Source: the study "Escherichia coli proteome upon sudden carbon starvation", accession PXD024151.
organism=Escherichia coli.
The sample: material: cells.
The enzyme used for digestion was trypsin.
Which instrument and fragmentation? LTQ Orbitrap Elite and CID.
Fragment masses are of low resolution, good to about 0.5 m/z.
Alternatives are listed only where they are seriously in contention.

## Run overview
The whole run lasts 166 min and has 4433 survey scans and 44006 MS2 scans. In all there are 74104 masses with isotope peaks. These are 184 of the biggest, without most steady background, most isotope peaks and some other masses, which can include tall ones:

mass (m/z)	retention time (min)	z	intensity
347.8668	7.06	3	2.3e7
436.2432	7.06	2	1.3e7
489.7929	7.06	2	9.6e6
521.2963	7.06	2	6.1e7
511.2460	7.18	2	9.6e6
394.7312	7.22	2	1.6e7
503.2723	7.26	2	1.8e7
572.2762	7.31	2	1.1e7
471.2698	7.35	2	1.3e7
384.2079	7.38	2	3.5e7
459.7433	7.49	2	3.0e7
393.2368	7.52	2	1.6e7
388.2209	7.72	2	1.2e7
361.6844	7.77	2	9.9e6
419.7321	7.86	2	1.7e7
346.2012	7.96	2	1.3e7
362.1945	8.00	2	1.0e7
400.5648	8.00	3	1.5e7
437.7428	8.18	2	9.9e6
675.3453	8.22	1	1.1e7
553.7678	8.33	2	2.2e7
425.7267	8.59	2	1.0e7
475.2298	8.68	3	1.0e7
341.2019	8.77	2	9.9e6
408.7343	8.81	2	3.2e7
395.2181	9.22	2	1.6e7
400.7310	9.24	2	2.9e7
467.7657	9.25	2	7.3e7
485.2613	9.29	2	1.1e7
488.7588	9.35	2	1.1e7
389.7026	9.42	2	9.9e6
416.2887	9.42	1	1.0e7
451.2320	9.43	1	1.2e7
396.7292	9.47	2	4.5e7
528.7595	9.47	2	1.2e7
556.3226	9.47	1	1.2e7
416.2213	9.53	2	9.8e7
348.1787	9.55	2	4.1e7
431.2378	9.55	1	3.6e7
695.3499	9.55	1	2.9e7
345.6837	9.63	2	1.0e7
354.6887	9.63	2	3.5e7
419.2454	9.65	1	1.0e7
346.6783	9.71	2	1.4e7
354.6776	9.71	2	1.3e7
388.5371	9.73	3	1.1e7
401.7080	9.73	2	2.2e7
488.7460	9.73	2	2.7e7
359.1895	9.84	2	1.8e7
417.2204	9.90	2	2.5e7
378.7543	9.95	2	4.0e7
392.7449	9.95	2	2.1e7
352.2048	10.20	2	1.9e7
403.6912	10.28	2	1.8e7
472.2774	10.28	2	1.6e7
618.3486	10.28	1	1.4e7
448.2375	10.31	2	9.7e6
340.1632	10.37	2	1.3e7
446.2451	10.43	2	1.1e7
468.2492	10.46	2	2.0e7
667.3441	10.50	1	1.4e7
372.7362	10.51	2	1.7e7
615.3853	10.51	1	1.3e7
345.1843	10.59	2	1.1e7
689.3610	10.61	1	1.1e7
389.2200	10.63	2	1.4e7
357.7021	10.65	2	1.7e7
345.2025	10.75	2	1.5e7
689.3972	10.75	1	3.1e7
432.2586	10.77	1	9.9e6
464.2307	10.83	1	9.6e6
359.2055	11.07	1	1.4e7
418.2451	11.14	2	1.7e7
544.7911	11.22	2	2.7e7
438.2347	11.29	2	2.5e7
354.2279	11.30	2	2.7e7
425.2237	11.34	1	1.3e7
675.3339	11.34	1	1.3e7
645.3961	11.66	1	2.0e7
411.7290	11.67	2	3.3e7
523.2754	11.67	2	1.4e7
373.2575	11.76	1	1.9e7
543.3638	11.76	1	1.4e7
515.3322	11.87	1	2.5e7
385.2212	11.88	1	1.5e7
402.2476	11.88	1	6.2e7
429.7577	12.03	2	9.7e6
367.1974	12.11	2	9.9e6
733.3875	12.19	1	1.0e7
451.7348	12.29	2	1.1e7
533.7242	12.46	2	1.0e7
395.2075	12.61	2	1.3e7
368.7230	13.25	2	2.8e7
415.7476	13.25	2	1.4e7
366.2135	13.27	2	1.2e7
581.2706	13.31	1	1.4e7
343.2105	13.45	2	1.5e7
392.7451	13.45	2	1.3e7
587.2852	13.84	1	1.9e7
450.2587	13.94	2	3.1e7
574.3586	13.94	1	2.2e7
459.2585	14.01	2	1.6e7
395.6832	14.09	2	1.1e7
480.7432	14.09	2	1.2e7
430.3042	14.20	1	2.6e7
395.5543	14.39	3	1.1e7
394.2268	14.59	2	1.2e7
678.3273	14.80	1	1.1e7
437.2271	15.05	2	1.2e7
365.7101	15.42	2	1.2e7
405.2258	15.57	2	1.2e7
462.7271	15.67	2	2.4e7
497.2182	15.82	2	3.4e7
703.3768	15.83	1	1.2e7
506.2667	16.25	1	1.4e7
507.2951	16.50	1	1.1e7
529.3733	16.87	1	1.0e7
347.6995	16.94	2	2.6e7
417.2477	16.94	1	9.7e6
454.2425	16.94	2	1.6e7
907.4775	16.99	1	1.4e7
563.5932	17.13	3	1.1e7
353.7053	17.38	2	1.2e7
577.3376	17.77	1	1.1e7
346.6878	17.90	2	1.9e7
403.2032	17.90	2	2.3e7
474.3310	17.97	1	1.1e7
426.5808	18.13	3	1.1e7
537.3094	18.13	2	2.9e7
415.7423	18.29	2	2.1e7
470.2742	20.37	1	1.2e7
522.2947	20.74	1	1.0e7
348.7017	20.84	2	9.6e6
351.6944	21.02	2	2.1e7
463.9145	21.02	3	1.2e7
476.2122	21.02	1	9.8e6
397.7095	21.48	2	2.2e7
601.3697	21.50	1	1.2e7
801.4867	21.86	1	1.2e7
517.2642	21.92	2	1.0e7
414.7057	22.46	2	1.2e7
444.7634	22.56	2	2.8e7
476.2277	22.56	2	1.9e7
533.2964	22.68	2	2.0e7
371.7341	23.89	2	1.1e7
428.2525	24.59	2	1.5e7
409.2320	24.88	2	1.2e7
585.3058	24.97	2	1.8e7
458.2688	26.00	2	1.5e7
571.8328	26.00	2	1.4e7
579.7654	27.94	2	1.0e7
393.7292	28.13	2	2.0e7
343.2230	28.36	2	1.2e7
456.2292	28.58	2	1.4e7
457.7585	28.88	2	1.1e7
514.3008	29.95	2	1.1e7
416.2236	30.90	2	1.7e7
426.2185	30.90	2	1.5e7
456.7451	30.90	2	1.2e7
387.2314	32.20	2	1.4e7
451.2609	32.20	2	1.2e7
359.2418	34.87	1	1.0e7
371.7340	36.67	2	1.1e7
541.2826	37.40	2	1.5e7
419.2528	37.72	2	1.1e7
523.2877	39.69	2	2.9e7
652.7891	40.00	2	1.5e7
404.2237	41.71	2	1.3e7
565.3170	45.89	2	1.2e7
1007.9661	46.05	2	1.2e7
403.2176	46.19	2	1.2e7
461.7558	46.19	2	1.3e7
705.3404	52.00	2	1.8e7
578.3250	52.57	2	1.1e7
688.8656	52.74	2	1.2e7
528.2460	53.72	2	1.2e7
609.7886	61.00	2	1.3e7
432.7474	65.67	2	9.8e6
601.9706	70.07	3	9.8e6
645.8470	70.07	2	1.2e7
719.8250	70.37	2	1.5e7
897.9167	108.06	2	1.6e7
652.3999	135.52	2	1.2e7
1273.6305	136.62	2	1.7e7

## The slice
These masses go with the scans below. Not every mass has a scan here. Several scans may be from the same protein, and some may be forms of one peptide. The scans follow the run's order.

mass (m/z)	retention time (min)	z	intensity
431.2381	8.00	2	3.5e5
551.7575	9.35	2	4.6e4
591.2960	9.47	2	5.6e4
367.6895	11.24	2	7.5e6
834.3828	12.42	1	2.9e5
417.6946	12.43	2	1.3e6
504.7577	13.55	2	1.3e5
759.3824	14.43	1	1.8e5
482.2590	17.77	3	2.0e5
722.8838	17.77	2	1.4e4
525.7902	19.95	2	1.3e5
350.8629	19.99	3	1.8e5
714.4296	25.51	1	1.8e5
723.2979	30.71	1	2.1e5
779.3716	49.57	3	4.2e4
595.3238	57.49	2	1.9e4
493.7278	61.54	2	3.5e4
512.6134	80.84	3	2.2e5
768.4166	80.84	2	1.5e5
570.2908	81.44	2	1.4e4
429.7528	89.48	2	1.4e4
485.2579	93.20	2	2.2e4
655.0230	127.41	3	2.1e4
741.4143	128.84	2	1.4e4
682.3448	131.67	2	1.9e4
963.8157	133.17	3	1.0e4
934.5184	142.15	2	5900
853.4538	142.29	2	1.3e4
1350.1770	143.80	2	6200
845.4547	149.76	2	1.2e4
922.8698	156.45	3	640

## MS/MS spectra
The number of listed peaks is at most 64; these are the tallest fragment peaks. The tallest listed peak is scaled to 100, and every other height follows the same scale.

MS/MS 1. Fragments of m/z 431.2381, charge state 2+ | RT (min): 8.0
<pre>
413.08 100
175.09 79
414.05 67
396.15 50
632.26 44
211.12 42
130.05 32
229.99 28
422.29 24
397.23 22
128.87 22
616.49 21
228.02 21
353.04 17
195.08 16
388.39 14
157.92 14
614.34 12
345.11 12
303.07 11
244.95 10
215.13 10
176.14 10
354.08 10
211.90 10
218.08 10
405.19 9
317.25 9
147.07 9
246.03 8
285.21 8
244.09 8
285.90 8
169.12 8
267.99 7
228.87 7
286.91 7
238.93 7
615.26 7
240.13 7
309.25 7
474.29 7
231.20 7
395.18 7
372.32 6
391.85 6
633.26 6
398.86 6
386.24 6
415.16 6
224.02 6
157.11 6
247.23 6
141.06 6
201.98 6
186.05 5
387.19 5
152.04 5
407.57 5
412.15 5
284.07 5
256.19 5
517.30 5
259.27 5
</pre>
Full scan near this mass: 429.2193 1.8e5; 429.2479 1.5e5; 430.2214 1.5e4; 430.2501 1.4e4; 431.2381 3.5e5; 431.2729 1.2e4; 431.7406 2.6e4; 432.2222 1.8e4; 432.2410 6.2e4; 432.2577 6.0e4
Hits:
1. TQDELKK (90%)
Assigned peaks: 147.07 [y1]; 388.39 [y3]; 517.30 [y4]; 632.26 [y5]; 229.99 [b2]; 345.11 [b3]; 474.29 [b4]; 614.34 [y5-18]; 201.98 [a2]; 422.29 [precursor-18^2]; 633.26 [y5 iso1]

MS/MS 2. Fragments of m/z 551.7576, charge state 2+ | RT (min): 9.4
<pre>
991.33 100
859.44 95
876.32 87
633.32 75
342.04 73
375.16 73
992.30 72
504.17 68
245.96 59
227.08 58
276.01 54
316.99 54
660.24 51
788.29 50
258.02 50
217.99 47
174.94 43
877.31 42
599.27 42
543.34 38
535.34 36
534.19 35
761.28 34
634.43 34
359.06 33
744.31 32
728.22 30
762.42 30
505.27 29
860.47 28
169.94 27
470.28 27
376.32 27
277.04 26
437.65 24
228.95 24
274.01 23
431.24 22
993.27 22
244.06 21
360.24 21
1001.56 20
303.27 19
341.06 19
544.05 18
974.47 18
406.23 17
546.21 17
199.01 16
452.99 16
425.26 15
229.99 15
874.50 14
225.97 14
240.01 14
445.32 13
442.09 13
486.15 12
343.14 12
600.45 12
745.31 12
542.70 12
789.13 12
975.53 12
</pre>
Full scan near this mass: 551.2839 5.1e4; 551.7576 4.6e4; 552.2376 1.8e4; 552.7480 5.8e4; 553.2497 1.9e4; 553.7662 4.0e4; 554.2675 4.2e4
Hits: not identified

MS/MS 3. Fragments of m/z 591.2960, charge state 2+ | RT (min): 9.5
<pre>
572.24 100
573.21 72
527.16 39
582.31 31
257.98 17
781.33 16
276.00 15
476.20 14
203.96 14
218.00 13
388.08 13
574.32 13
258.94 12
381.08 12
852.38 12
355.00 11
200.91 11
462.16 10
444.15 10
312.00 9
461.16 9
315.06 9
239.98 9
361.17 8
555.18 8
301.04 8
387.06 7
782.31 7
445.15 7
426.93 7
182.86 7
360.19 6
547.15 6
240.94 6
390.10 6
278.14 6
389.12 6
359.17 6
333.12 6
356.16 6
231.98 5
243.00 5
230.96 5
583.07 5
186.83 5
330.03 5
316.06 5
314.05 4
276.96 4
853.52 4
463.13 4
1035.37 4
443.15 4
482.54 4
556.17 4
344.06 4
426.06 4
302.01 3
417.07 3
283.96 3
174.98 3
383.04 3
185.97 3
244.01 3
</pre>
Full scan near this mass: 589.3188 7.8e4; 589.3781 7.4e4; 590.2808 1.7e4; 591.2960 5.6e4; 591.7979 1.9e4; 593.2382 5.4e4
Hits:
1. EAEAGNTKYAK (99%)
Assigned peaks: 218.00 [y2]; 381.08 [y3]; 781.33 [y7]; 852.38 [y8]; 527.16 [y10^2]; 200.91 [b2]; 330.03 [b3]; 572.24 [b6]; 312.00 [b3-18]; 383.04 [b4-18]; 555.18 [b6-17]; 582.31 [precursor-18^2]; 556.17 [b6-17 iso1]; 782.31 [y7 iso1]; 853.52 [y8 iso1]

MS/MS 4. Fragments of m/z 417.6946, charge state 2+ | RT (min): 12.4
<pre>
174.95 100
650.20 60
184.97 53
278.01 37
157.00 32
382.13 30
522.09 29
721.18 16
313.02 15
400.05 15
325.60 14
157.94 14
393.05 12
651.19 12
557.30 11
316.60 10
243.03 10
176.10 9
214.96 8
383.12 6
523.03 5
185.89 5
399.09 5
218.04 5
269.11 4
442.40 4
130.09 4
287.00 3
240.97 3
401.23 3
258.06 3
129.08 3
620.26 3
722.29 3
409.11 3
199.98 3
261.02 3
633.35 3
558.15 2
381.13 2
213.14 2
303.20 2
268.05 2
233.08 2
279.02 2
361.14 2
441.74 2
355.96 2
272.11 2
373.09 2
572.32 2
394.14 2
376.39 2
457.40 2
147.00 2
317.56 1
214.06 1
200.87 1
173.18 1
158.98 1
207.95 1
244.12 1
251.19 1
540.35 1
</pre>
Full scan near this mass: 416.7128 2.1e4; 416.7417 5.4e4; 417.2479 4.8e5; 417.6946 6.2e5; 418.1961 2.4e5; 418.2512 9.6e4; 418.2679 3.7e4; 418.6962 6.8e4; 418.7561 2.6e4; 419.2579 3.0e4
Hits:
1. IAQEDCR (99%)
Assigned peaks: 174.95 [y1]; 278.01 [y2]; 393.05 [y3]; 522.09 [y4]; 650.20 [y5]; 325.60 [y5^2]; 721.18 [y6]; 184.97 [b2]; 313.02 [b3]; 557.30 [b5]; 261.02 [y2-17]; 316.60 [y5-18^2]; 157.00 [a2]; 394.14 [y3 iso1]; 523.03 [y4 iso1]; 558.15 [b5 iso1]; 651.19 [y5 iso1]; 722.29 [y6 iso1]

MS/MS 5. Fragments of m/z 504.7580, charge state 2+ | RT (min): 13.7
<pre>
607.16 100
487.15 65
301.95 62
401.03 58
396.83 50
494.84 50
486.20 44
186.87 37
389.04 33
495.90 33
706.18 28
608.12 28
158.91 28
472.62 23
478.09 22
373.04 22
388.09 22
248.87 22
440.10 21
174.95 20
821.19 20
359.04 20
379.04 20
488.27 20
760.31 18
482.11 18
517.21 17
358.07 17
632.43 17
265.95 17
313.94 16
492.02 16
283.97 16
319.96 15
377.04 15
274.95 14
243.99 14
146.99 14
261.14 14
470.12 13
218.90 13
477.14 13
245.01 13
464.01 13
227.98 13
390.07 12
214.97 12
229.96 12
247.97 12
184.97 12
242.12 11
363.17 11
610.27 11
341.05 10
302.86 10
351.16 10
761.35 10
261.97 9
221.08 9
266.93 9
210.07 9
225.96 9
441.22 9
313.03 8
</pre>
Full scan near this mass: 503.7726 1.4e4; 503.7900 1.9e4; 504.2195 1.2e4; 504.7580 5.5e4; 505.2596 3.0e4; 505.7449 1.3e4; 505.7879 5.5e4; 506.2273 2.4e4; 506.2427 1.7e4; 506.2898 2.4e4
Against scan 1, this peptide measures about 147.04 Da heavier. The peaks in common include scan 1's y1, y3 and y4. Shifted by that mass: that scan's b2 to 377.04 (b3 here), b3 to 492.02 (b4 here).
Hits:
1. M[+15.9949]TQDELKK (90%)
Assigned peaks: 146.99 [y1]; 274.95 [y2]; 388.09 [y3]; 517.21 [y4]; 760.31 [y6]; 248.87 [b2]; 377.04 [b3]; 492.02 [b4]; 359.04 [b3-18]; 221.08 [a2]; 761.35 [y6 iso1]

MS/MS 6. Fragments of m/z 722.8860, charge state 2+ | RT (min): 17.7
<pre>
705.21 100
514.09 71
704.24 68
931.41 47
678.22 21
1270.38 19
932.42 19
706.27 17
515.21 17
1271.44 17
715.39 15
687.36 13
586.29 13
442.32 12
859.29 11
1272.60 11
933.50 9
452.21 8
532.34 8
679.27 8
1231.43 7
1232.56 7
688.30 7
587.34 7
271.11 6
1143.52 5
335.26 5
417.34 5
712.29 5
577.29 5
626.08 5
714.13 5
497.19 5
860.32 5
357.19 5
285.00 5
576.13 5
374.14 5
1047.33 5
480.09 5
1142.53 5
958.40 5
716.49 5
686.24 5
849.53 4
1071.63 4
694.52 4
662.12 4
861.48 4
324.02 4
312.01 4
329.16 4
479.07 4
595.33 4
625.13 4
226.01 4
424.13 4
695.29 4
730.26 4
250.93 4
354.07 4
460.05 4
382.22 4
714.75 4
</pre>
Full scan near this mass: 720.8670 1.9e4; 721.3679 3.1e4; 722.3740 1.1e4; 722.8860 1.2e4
Hits:
1. GRGQDSEEVIAKR (99%)
Assigned peaks: 374.14 [y3]; 586.29 [y5]; 715.39 [y6]; 931.41 [y8]; 271.11 [b3]; 514.09 [b5]; 730.26 [b7]; 859.29 [b8]; 958.40 [b9]; 1142.53 [b11]; 382.22 [b4-17]; 497.19 [b5-17]; 712.29 [b7-18]; 515.21 [b5 iso1]; 587.34 [y5 iso1]; 716.49 [y6 iso1]; 860.32 [b8 iso1]; 932.42 [y8 iso1]

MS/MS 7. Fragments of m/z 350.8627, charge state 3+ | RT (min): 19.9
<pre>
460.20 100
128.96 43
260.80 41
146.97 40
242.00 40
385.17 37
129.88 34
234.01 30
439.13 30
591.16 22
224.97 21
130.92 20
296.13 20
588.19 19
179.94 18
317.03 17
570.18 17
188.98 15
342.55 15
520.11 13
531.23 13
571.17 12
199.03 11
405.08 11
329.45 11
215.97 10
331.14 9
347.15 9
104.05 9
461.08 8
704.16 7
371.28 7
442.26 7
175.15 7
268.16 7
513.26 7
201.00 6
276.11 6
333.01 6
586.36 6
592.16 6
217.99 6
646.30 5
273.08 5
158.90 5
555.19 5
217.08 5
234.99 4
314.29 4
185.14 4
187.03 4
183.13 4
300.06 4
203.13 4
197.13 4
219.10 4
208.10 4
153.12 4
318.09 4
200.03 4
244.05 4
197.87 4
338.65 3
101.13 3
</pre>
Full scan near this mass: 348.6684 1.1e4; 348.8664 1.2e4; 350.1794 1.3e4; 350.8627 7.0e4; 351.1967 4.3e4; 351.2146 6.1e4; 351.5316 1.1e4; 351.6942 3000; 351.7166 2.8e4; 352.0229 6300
Hits:
1. [-17.0265]-QRHDALISK (99%)
Assigned peaks: 146.97 [y1]; 234.01 [y2]; 347.15 [y3]; 460.20 [y4]; 531.23 [y5]; 646.30 [y6]; 268.16 [b2]; 405.08 [b3]; 520.11 [b4]; 260.80 [b4^2]; 591.16 [b5]; 296.13 [b5^2]; 704.16 [b6]; 128.96 [y1-18]; 215.97 [y2-18]; 513.26 [y5-18]; 461.08 [y4 iso1]; 592.16 [b5 iso1]

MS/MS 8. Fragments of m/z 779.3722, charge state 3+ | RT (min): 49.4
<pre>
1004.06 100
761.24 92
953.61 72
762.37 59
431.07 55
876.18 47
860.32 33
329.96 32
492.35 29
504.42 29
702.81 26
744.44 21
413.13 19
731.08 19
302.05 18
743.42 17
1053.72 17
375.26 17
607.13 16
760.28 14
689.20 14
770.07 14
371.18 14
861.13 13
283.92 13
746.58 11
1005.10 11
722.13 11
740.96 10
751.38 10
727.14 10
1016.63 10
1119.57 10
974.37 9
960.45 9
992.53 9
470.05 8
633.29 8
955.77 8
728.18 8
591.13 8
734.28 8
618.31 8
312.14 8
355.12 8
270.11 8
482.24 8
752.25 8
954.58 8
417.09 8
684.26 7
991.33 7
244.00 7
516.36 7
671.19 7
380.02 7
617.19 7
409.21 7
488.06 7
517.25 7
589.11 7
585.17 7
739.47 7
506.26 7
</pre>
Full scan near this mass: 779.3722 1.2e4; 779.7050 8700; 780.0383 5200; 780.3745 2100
Hits:
1. DDVTGEELTTRKDDQEETVR (99%)
Assigned peaks: 375.26 [y3]; 633.29 [y5]; 761.24 [y6]; 876.18 [y7]; 991.33 [y8]; 1119.57 [y9]; 689.20 [y11^2]; 739.47 [y12^2]; 860.32 [y14^2]; 953.61 [y16^2]; 1004.06 [y17^2]; 1053.72 [y18^2]; 702.81 [y18^3]; 329.96 [b3]; 431.07 [b4]; 488.06 [b5]; 617.19 [b6]; 960.45 [b9]; 731.08 [b13^2]; 974.37 [y8-17]; 312.14 [b3-18]; 413.13 [b4-18]; 470.05 [b5-18]; 302.05 [a3]; 589.11 [a6]; 762.37 [y6 iso1]

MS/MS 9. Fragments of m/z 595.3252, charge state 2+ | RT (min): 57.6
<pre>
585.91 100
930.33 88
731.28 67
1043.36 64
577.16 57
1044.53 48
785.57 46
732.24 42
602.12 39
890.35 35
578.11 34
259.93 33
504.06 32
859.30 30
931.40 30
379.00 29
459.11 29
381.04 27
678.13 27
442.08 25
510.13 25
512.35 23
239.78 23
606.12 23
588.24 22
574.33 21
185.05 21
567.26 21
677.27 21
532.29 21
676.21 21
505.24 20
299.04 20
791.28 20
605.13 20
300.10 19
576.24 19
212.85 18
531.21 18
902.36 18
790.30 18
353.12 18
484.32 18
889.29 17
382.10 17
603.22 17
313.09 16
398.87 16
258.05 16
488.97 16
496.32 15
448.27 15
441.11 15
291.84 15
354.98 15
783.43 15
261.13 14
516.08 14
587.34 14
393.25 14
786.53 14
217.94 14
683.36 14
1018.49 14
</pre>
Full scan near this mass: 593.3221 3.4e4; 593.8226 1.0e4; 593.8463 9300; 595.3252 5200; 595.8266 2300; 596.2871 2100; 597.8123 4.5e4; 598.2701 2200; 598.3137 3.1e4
Hits:
1. RMNSIEQALK (99%)
Assigned peaks: 459.11 [y4]; 588.24 [y5]; 902.36 [y8]; 488.97 [b4]; 602.12 [b5]; 731.28 [b6]; 859.30 [b7]; 930.33 [b8]; 1043.36 [b9]; 313.09 [y3-18]; 441.11 [y4-18]; 259.93 [a2 or y2]; 585.91 [precursor-18^2]; 603.22 [b5 iso1]; 931.40 [b8 iso1]; 1044.53 [b9 iso1]

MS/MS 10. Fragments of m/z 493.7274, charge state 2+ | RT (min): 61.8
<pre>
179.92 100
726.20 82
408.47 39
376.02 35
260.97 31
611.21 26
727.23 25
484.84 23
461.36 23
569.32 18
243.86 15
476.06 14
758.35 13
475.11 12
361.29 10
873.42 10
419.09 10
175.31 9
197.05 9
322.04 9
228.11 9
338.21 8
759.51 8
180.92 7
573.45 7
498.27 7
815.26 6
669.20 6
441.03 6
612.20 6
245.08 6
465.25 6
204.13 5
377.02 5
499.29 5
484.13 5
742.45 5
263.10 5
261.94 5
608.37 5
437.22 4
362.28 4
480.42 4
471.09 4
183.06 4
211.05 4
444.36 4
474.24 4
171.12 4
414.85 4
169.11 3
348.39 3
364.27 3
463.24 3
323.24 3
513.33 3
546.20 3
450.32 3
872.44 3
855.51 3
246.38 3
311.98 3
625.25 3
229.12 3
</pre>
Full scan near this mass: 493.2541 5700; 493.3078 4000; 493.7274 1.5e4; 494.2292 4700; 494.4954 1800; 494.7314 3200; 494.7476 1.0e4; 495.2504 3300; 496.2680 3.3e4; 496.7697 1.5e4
Hits:
1. LM[+15.9949]DLGCYR (99%)
Assigned peaks: 338.21 [y2]; 441.03 [y3]; 498.27 [y4]; 611.21 [y5]; 726.20 [y6]; 873.42 [y7]; 260.97 [b2]; 376.02 [b3]; 546.20 [b5]; 471.09 [b4-18]; 484.84 [precursor-18^2]; 377.02 [b3 iso1]; 612.20 [y5 iso1]; 727.23 [y6 iso1]

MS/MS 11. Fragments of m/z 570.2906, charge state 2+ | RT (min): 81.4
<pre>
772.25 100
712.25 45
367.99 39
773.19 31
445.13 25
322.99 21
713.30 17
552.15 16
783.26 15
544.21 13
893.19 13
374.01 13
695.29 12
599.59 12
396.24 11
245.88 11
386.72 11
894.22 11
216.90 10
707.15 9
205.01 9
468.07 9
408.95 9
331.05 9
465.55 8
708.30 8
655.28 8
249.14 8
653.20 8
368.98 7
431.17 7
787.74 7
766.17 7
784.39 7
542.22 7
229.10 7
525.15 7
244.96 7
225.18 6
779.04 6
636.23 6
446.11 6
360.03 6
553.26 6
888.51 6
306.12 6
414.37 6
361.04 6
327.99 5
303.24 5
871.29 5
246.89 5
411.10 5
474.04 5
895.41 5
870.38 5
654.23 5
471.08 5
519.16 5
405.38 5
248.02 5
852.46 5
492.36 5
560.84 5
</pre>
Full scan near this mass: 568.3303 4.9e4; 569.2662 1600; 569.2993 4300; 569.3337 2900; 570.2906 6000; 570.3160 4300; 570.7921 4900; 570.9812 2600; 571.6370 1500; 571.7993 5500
Hits:
1. GFYPMVAAQR (99%)
Assigned peaks: 303.24 [y2]; 374.01 [y3]; 445.13 [y4]; 544.21 [y5]; 772.25 [y7]; 386.72 [y7^2]; 468.07 [y8^2]; 205.01 [b2]; 367.99 [b3]; 695.29 [b6]; 766.17 [b7]; 368.98 [b3 iso1]; 446.11 [y4 iso1]; 773.19 [y7 iso1]

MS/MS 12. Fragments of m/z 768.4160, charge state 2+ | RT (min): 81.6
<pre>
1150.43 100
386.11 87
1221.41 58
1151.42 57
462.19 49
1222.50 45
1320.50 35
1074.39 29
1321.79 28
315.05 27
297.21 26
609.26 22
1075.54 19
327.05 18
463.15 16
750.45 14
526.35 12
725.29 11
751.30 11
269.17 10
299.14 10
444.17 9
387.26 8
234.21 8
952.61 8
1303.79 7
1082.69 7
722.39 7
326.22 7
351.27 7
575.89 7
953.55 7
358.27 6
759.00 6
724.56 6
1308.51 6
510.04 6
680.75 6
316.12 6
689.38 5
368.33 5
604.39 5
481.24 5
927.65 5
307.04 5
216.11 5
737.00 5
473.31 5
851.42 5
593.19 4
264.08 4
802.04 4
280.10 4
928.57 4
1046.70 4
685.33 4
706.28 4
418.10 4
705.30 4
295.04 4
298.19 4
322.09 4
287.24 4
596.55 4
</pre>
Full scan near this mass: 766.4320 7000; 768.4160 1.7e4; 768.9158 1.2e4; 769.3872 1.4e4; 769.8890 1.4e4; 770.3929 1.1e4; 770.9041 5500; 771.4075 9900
Hits:
1. SKVAPTTELFPMSK (99%)
Assigned peaks: 234.21 [y2]; 462.19 [y4]; 609.26 [y5]; 722.39 [y6]; 851.42 [y7]; 1150.43 [y10]; 575.89 [y10^2]; 1221.41 [y11]; 1320.50 [y12]; 725.29 [y13^2]; 315.05 [b3]; 386.11 [b4]; 685.33 [b7]; 1074.39 [b10]; 444.17 [y4-18]; 705.30 [y6-17]; 297.21 [b3-18]; 287.24 [a3]; 387.26 [b4 iso1]; 463.15 [y4 iso1]; 1075.54 [b10 iso1]; 1151.42 [y10 iso1]; 1222.50 [y11 iso1]

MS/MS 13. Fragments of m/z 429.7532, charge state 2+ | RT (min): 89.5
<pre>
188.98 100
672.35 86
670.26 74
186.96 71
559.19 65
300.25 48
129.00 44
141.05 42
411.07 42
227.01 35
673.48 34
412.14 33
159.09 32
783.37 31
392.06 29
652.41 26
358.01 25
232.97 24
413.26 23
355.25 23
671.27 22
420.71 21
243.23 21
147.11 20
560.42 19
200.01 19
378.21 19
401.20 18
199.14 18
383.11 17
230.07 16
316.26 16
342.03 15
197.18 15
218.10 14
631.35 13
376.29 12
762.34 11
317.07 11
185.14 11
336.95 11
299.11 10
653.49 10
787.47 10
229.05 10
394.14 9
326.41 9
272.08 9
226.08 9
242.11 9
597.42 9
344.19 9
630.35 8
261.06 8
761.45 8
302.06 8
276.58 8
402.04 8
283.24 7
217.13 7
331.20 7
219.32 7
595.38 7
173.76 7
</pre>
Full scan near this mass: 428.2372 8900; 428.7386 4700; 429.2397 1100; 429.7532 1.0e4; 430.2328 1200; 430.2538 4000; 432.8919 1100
Hits:
1. ADLEKILG (99%)
Assigned peaks: 188.98 [y2]; 302.06 [y3]; 559.19 [y5]; 672.35 [y6]; 787.47 [y7]; 394.14 [y7^2]; 186.96 [b2]; 300.25 [b3]; 670.26 [b6]; 783.37 [b7]; 411.07 [b4-18]; 159.09 [a2]; 272.08 [a3]; 420.71 [precursor-18^2]; 671.27 [b6 iso1]; 673.48 [y6 iso1]

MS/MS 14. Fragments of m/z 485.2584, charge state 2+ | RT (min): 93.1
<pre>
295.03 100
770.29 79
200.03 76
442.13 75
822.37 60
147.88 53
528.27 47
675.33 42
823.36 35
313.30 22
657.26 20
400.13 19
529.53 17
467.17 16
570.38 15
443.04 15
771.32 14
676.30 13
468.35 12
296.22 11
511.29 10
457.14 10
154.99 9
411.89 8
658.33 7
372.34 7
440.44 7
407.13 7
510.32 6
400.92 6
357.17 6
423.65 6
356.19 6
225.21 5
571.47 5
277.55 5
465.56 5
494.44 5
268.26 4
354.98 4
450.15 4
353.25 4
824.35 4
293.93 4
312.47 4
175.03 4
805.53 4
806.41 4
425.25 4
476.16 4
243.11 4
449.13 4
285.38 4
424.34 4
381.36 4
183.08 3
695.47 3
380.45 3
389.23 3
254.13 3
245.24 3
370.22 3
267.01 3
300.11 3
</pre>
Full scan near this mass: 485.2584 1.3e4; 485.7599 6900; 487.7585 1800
Hits:
1. AKISQFFE (99%)
Assigned peaks: 147.88 [y1]; 295.03 [y2]; 442.13 [y3]; 570.38 [y4]; 657.26 [y5]; 770.29 [y6]; 200.03 [b2]; 313.30 [b3]; 400.13 [b4]; 528.27 [b5]; 675.33 [b6]; 822.37 [b7]; 183.08 [b2-17]; 510.32 [b5-18]; 511.29 [b5-17]; 443.04 [y3 iso1]; 571.47 [y4 iso1]; 676.30 [b6 iso1]; 771.32 [y6 iso1]; 823.36 [b7 iso1]

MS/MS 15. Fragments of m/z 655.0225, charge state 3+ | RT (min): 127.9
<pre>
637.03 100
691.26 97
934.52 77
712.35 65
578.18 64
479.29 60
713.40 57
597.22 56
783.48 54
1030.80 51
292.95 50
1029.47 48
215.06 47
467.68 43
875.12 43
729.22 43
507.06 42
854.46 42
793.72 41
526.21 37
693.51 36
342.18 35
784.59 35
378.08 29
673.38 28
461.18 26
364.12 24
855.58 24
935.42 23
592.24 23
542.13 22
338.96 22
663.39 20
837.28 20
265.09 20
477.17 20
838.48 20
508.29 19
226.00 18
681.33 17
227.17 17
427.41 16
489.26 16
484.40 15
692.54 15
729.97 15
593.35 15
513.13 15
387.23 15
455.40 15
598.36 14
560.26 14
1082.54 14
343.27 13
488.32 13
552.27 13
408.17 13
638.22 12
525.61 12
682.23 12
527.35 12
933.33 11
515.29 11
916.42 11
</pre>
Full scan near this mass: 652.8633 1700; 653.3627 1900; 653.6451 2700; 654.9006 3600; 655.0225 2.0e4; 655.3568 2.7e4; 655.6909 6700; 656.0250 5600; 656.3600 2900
Hits:
1. VDYEAIPKLPGVEEYIK (99%)
Assigned peaks: 552.27 [y4]; 681.33 [y5]; 837.28 [y7]; 934.52 [y8]; 467.68 [y8^2]; 637.03 [y11^2]; 693.51 [y12^2]; 729.22 [y13^2]; 793.72 [y14^2]; 875.12 [y15^2]; 215.06 [b2]; 378.08 [b3]; 507.06 [b4]; 578.18 [b5]; 691.26 [b6]; 916.42 [b8]; 1029.47 [b9]; 592.24 [b11^2]; 560.26 [b5-18]; 515.29 [b9^2 or y9-18^2]; 935.42 [y8 iso1]

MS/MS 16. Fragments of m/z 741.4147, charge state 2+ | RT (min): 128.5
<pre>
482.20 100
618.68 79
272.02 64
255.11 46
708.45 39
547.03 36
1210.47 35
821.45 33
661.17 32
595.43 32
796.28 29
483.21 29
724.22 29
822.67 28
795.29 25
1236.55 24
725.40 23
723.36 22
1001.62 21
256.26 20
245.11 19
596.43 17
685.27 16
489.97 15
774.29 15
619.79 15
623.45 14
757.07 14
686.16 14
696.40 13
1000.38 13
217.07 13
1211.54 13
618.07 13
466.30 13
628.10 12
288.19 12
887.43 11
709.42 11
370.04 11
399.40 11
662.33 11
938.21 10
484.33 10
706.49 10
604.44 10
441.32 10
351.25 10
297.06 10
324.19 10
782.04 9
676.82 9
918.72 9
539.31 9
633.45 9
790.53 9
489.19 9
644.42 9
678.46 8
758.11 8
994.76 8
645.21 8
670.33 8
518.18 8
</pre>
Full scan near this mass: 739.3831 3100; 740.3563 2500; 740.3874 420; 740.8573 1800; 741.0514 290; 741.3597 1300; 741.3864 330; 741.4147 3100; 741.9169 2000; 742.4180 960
Hits:
1. [-17.0265]-QYDDRLLLPIPR (99%)
Assigned peaks: 272.02 [y2]; 482.20 [y4]; 595.43 [y5]; 708.45 [y6]; 821.45 [y7]; 547.03 [y9^2]; 604.44 [y10^2]; 661.17 [b5]; 774.29 [b6]; 887.43 [b7]; 1000.38 [b8]; 1210.47 [b10]; 483.21 [y4 iso1]; 662.33 [b5 iso1]; 709.42 [y6 iso1]; 1211.54 [b10 iso1]

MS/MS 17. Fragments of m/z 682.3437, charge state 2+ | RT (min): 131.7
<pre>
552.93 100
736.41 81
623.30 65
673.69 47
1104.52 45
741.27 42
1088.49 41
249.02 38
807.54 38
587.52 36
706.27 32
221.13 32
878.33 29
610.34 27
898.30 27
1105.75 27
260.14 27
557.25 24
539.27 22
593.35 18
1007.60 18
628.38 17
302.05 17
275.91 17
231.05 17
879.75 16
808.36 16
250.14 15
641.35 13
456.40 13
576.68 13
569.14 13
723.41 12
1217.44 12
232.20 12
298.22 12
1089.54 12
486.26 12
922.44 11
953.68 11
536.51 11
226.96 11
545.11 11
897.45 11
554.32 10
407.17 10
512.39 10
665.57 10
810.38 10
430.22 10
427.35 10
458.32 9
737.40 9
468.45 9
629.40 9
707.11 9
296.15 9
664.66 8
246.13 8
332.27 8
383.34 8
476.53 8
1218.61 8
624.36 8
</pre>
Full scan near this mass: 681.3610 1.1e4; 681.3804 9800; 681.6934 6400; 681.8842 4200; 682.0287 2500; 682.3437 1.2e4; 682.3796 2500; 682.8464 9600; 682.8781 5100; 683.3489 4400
Hits:
1. DGSPEAALSEFIK (99%)
Assigned peaks: 407.17 [y3]; 536.51 [y4]; 623.30 [y5]; 736.41 [y6]; 807.54 [y7]; 878.33 [y8]; 1007.60 [y9]; 552.93 [y10^2]; 486.26 [b5]; 557.25 [b6]; 628.38 [b7]; 741.27 [b8]; 1217.44 [b12]; 539.27 [b6-18]; 610.34 [b7-18]; 723.41 [b8-18]; 810.38 [b9-18]; 458.32 [a5]; 260.14 [b3 or y2]; 1104.52 [y10 or b11]; 673.69 [precursor-18^2]; 624.36 [y5 iso1]; 629.40 [b7 iso1]; 737.40 [y6 iso1]; 808.36 [y7 iso1]; 1218.61 [b12 iso1]

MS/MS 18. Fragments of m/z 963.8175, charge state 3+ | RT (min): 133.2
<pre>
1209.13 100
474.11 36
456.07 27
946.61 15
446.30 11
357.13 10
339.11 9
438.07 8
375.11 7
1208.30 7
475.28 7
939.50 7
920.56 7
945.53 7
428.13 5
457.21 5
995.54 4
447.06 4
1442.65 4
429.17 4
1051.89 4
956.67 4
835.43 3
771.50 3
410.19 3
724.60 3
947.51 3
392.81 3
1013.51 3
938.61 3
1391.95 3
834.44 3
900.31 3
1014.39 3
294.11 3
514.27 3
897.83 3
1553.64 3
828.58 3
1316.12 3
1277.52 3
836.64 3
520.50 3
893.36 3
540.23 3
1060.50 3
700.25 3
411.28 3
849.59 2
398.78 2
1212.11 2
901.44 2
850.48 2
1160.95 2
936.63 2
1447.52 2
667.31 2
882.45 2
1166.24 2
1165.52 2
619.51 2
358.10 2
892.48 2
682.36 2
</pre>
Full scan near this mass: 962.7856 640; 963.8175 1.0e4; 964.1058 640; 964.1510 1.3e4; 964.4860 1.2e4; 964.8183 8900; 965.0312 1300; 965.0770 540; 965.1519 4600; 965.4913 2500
Hits:
1. SATDVPAEELPDSEMFLLGRPM[+15.9949]LQAR (50%)
2. SATDVPAEELPDSEM[+15.9949]FLLGRPMLQAR (35%)
The doubt is over which residue is modified.
Assigned peaks, assuming the first: 375.11 [b4]; 474.11 [b5]; 771.50 [b8]; 900.31 [b9]; 1013.51 [b10]; 456.07 [b5-18]; 446.30 [a5]; 357.13 [b4-18 or y3-17]; 457.21 [b5-18 iso1]; 475.28 [b5 iso1]

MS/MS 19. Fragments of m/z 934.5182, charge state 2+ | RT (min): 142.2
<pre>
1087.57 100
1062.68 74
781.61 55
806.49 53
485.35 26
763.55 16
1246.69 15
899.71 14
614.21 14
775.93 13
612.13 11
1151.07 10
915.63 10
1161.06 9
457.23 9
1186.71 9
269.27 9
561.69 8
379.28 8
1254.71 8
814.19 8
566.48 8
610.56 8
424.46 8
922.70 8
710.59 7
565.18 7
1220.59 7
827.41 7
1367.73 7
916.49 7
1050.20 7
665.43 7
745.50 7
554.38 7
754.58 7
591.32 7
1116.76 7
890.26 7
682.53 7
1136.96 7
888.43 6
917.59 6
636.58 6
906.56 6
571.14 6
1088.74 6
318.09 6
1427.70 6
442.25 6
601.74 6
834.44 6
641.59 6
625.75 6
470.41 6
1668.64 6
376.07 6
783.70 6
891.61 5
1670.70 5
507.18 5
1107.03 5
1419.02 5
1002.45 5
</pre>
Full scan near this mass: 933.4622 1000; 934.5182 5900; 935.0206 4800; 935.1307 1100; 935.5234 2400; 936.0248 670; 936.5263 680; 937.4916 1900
Hits:
1. TLPEIGAVPAIPQQSSLF (90%)
Assigned peaks: 806.49 [y7]; 1087.57 [y10]; 1186.71 [y11]; 1427.70 [y14]; 554.38 [b5]; 682.53 [b7]; 781.61 [b8]; 1062.68 [b11]; 665.43 [b7-17]; 763.55 [b8-18]; 1088.74 [y10 iso1]

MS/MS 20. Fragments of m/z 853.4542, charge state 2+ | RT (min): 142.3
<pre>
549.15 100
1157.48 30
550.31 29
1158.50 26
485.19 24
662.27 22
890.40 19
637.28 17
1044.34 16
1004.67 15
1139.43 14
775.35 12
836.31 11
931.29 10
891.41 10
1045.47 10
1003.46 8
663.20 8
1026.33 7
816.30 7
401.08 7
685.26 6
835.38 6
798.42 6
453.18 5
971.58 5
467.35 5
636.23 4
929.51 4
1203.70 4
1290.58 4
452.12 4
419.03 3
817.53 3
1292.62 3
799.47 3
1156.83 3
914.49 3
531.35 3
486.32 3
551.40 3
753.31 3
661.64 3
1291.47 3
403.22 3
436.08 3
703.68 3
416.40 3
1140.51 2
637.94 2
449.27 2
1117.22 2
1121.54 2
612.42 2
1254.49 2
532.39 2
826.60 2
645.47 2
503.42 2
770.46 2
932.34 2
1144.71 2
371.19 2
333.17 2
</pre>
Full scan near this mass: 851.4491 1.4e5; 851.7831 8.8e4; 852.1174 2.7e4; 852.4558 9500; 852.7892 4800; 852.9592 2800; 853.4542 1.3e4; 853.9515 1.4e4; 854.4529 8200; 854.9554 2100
Hits:
1. TGAWSSLLDIIPSM[+15.9949]AK (99%)
Assigned peaks: 452.12 [y4]; 549.15 [y5]; 662.27 [y6]; 775.35 [y7]; 890.40 [y8]; 1003.46 [y9]; 1203.70 [y11]; 1290.58 [y12]; 816.30 [b8]; 931.29 [b9]; 1044.34 [b10]; 1157.48 [b11]; 1254.49 [b12]; 485.19 [b5-18]; 685.26 [b7-18]; 1026.33 [b10-18]; 1139.43 [b11-18]; 637.28 [y12-18^2 or y12-17^2]; 486.32 [b5-18 iso1]; 550.31 [y5 iso1]; 663.20 [y6 iso1]; 891.41 [y8 iso1]; 932.34 [b9 iso1]; 1045.47 [b10 iso1]; 1140.51 [b11-18 iso1]; 1158.50 [b11 iso1]; 1291.47 [y12 iso1]

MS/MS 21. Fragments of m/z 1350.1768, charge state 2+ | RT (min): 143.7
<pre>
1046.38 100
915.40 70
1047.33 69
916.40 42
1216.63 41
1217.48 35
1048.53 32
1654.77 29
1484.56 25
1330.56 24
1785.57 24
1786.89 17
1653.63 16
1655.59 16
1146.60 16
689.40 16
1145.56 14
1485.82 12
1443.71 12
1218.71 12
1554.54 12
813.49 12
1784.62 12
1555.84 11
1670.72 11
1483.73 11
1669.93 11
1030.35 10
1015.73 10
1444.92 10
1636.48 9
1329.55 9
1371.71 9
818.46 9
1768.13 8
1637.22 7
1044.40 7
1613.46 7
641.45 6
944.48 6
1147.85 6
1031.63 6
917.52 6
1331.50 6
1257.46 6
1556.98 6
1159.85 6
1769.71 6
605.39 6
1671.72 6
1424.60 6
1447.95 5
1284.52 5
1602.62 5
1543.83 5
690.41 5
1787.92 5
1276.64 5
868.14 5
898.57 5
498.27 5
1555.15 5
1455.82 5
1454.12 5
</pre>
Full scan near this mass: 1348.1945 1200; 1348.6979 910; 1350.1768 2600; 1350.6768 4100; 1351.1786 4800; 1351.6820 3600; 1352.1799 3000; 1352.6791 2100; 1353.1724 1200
Hits:
1. DLLC[+57.0215]DPQTSGGLLLAVMPEAENEVK (90%)
Assigned peaks: 689.40 [y6]; 818.46 [y7]; 915.40 [y8]; 1046.38 [y9]; 1145.56 [y10]; 1216.63 [y11]; 1329.55 [y12]; 1555.84 [y14]; 1669.93 [y16]; 1030.35 [b9]; 1257.46 [b12]; 1483.73 [b14]; 1554.54 [b15]; 1653.63 [b16]; 1784.62 [b17]; 1424.60 [y13-18]; 1455.82 [a14]; 690.41 [y6 iso1]; 916.40 [y8 iso1]; 1047.33 [y9 iso1]; 1217.48 [y11 iso1]; 1556.98 [y14 iso1]

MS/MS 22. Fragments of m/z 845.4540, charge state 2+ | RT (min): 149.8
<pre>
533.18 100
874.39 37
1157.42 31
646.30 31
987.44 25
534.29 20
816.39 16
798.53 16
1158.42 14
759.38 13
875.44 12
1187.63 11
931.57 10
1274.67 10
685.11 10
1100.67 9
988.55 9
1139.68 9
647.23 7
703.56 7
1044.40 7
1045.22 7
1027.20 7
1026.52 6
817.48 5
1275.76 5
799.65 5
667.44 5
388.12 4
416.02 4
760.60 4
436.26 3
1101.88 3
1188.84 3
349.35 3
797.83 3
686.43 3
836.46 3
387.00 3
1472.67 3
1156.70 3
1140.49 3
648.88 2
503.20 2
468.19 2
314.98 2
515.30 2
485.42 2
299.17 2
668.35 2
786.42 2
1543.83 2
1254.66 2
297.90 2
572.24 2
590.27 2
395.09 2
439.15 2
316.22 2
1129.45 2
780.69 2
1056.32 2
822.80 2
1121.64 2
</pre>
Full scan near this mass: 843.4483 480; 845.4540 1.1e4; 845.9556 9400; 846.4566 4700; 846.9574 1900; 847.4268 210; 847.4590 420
Relative to scan 20, the neutral mass is about 16.00 Da lighter. The peaks in common include scan 20's b8, b9, b10, b11 and b12. Moved by the same mass: that scan's y4 to 436.26, y5 to 533.18, y6 to 646.30, y7 to 759.38, y8 to 874.39.
Hits:
1. TGAWSSLLDIIPSMAK (99%)
Assigned peaks: 436.26 [y4]; 533.18 [y5]; 646.30 [y6]; 759.38 [y7]; 874.39 [y8]; 987.44 [y9]; 1100.67 [y10]; 1187.63 [y11]; 1274.67 [y12]; 416.02 [b4]; 503.20 [b5]; 590.27 [b6]; 816.39 [b8]; 931.57 [b9]; 1044.40 [b10]; 1157.42 [b11]; 1254.66 [b12]; 1472.67 [b14]; 515.30 [y5-18]; 572.24 [b6-18]; 1026.52 [b10-18]; 1139.68 [b11-18]; 388.12 [a4]; 836.46 [precursor-18^2]; 534.29 [y5 iso1]; 647.23 [y6 iso1]; 817.48 [b8 iso1]; 875.44 [y8 iso1]; 988.55 [y9 iso1]; 1140.49 [b11-18 iso1]; 1158.42 [b11 iso1]; 1275.76 [y12 iso1]

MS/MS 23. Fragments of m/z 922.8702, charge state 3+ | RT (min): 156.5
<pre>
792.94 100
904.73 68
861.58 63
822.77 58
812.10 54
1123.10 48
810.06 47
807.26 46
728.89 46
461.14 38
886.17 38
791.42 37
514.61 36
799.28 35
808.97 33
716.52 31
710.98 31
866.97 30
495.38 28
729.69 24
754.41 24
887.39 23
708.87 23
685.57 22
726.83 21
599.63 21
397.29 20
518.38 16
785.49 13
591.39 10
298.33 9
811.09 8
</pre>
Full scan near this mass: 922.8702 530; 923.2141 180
Hits: no confident match

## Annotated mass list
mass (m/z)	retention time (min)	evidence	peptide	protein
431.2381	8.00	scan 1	TQDELKK	rpiA
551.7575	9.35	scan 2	unlabelled	-
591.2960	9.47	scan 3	EAEAGNTKYAK	adk
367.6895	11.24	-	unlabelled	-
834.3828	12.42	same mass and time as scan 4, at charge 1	IAQEDCR	adk
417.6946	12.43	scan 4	IAQEDCR	adk
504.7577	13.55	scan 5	M[+15.9949]TQDELKK	rpiA
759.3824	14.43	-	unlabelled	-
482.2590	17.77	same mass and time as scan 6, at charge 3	GRGQDSEEVIAKR	gmk
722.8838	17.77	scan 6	GRGQDSEEVIAKR	gmk
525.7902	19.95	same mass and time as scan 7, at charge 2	[-17.0265]-QRHDALISK	gmk
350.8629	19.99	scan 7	[-17.0265]-QRHDALISK	gmk
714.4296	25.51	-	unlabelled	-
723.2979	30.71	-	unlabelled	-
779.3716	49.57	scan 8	DDVTGEELTTRKDDQEETVR	adk
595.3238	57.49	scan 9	RMNSIEQALK	wzzE
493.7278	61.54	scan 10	LM[+15.9949]DLGCYR	rpsM
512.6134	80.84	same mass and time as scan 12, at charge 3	SKVAPTTELFPMSK	ahr
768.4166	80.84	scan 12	SKVAPTTELFPMSK	ahr
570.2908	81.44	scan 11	GFYPMVAAQR	slt
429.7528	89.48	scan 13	ADLEKILG	adk
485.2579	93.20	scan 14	AKISQFFE	udk
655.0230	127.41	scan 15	VDYEAIPKLPGVEEYIK	selD
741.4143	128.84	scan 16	[-17.0265]-QYDDRLLLPIPR	hemY
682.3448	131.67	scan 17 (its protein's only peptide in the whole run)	DGSPEAALSEFIK	hemF (rests on one peptide)
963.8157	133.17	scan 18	SATDVPAEELPDSEMFLLGRPM[+15.9949]LQAR (site uncertain)	wzzE
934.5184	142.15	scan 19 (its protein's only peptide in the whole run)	TLPEIGAVPAIPQQSSLF	yecE (rests on one peptide)
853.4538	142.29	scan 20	TGAWSSLLDIIPSM[+15.9949]AK	hemY
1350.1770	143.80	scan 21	DLLC[+57.0215]DPQTSGGLLLAVMPEAENEVK	selD
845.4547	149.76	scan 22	TGAWSSLLDIIPSMAK	hemY
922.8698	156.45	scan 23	unlabelled	-

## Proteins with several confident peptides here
- Scans 1 and 5: 2 peptides of Ribose-5-phosphate isomerase A (rpiA, P0A7Z2). These scans cover residues 1-8 of its 219 residues.
- Scans 3, 4, 8 and 13: 4 peptides of Adenylate kinase (adk, P69442). These scans cover residues 72-78, 146-165, 185-195 and 207-214 of its 214 residues.
- Scans 6 and 7: 2 peptides of Guanylate kinase (gmk, P60546). These scans cover residues 137-149 and 195-203 of its 207 residues.
- Scans 9 and 18: 2 peptides of ECA polysaccharide chain length modulation protein (wzzE, P0AG01). These scans cover residues 223-232 and 242-267 of its 348 residues.
- Scans 15 and 21: 2 peptides of Selenide, water dikinase (selD, P16456). These scans cover residues 250-266 and 294-318 of its 347 residues.
- Scans 16, 20 and 22: 2 peptides of Protein HemY (hemY, P0ACB9). These scans cover residues 200-215 and 293-304 of its 398 residues.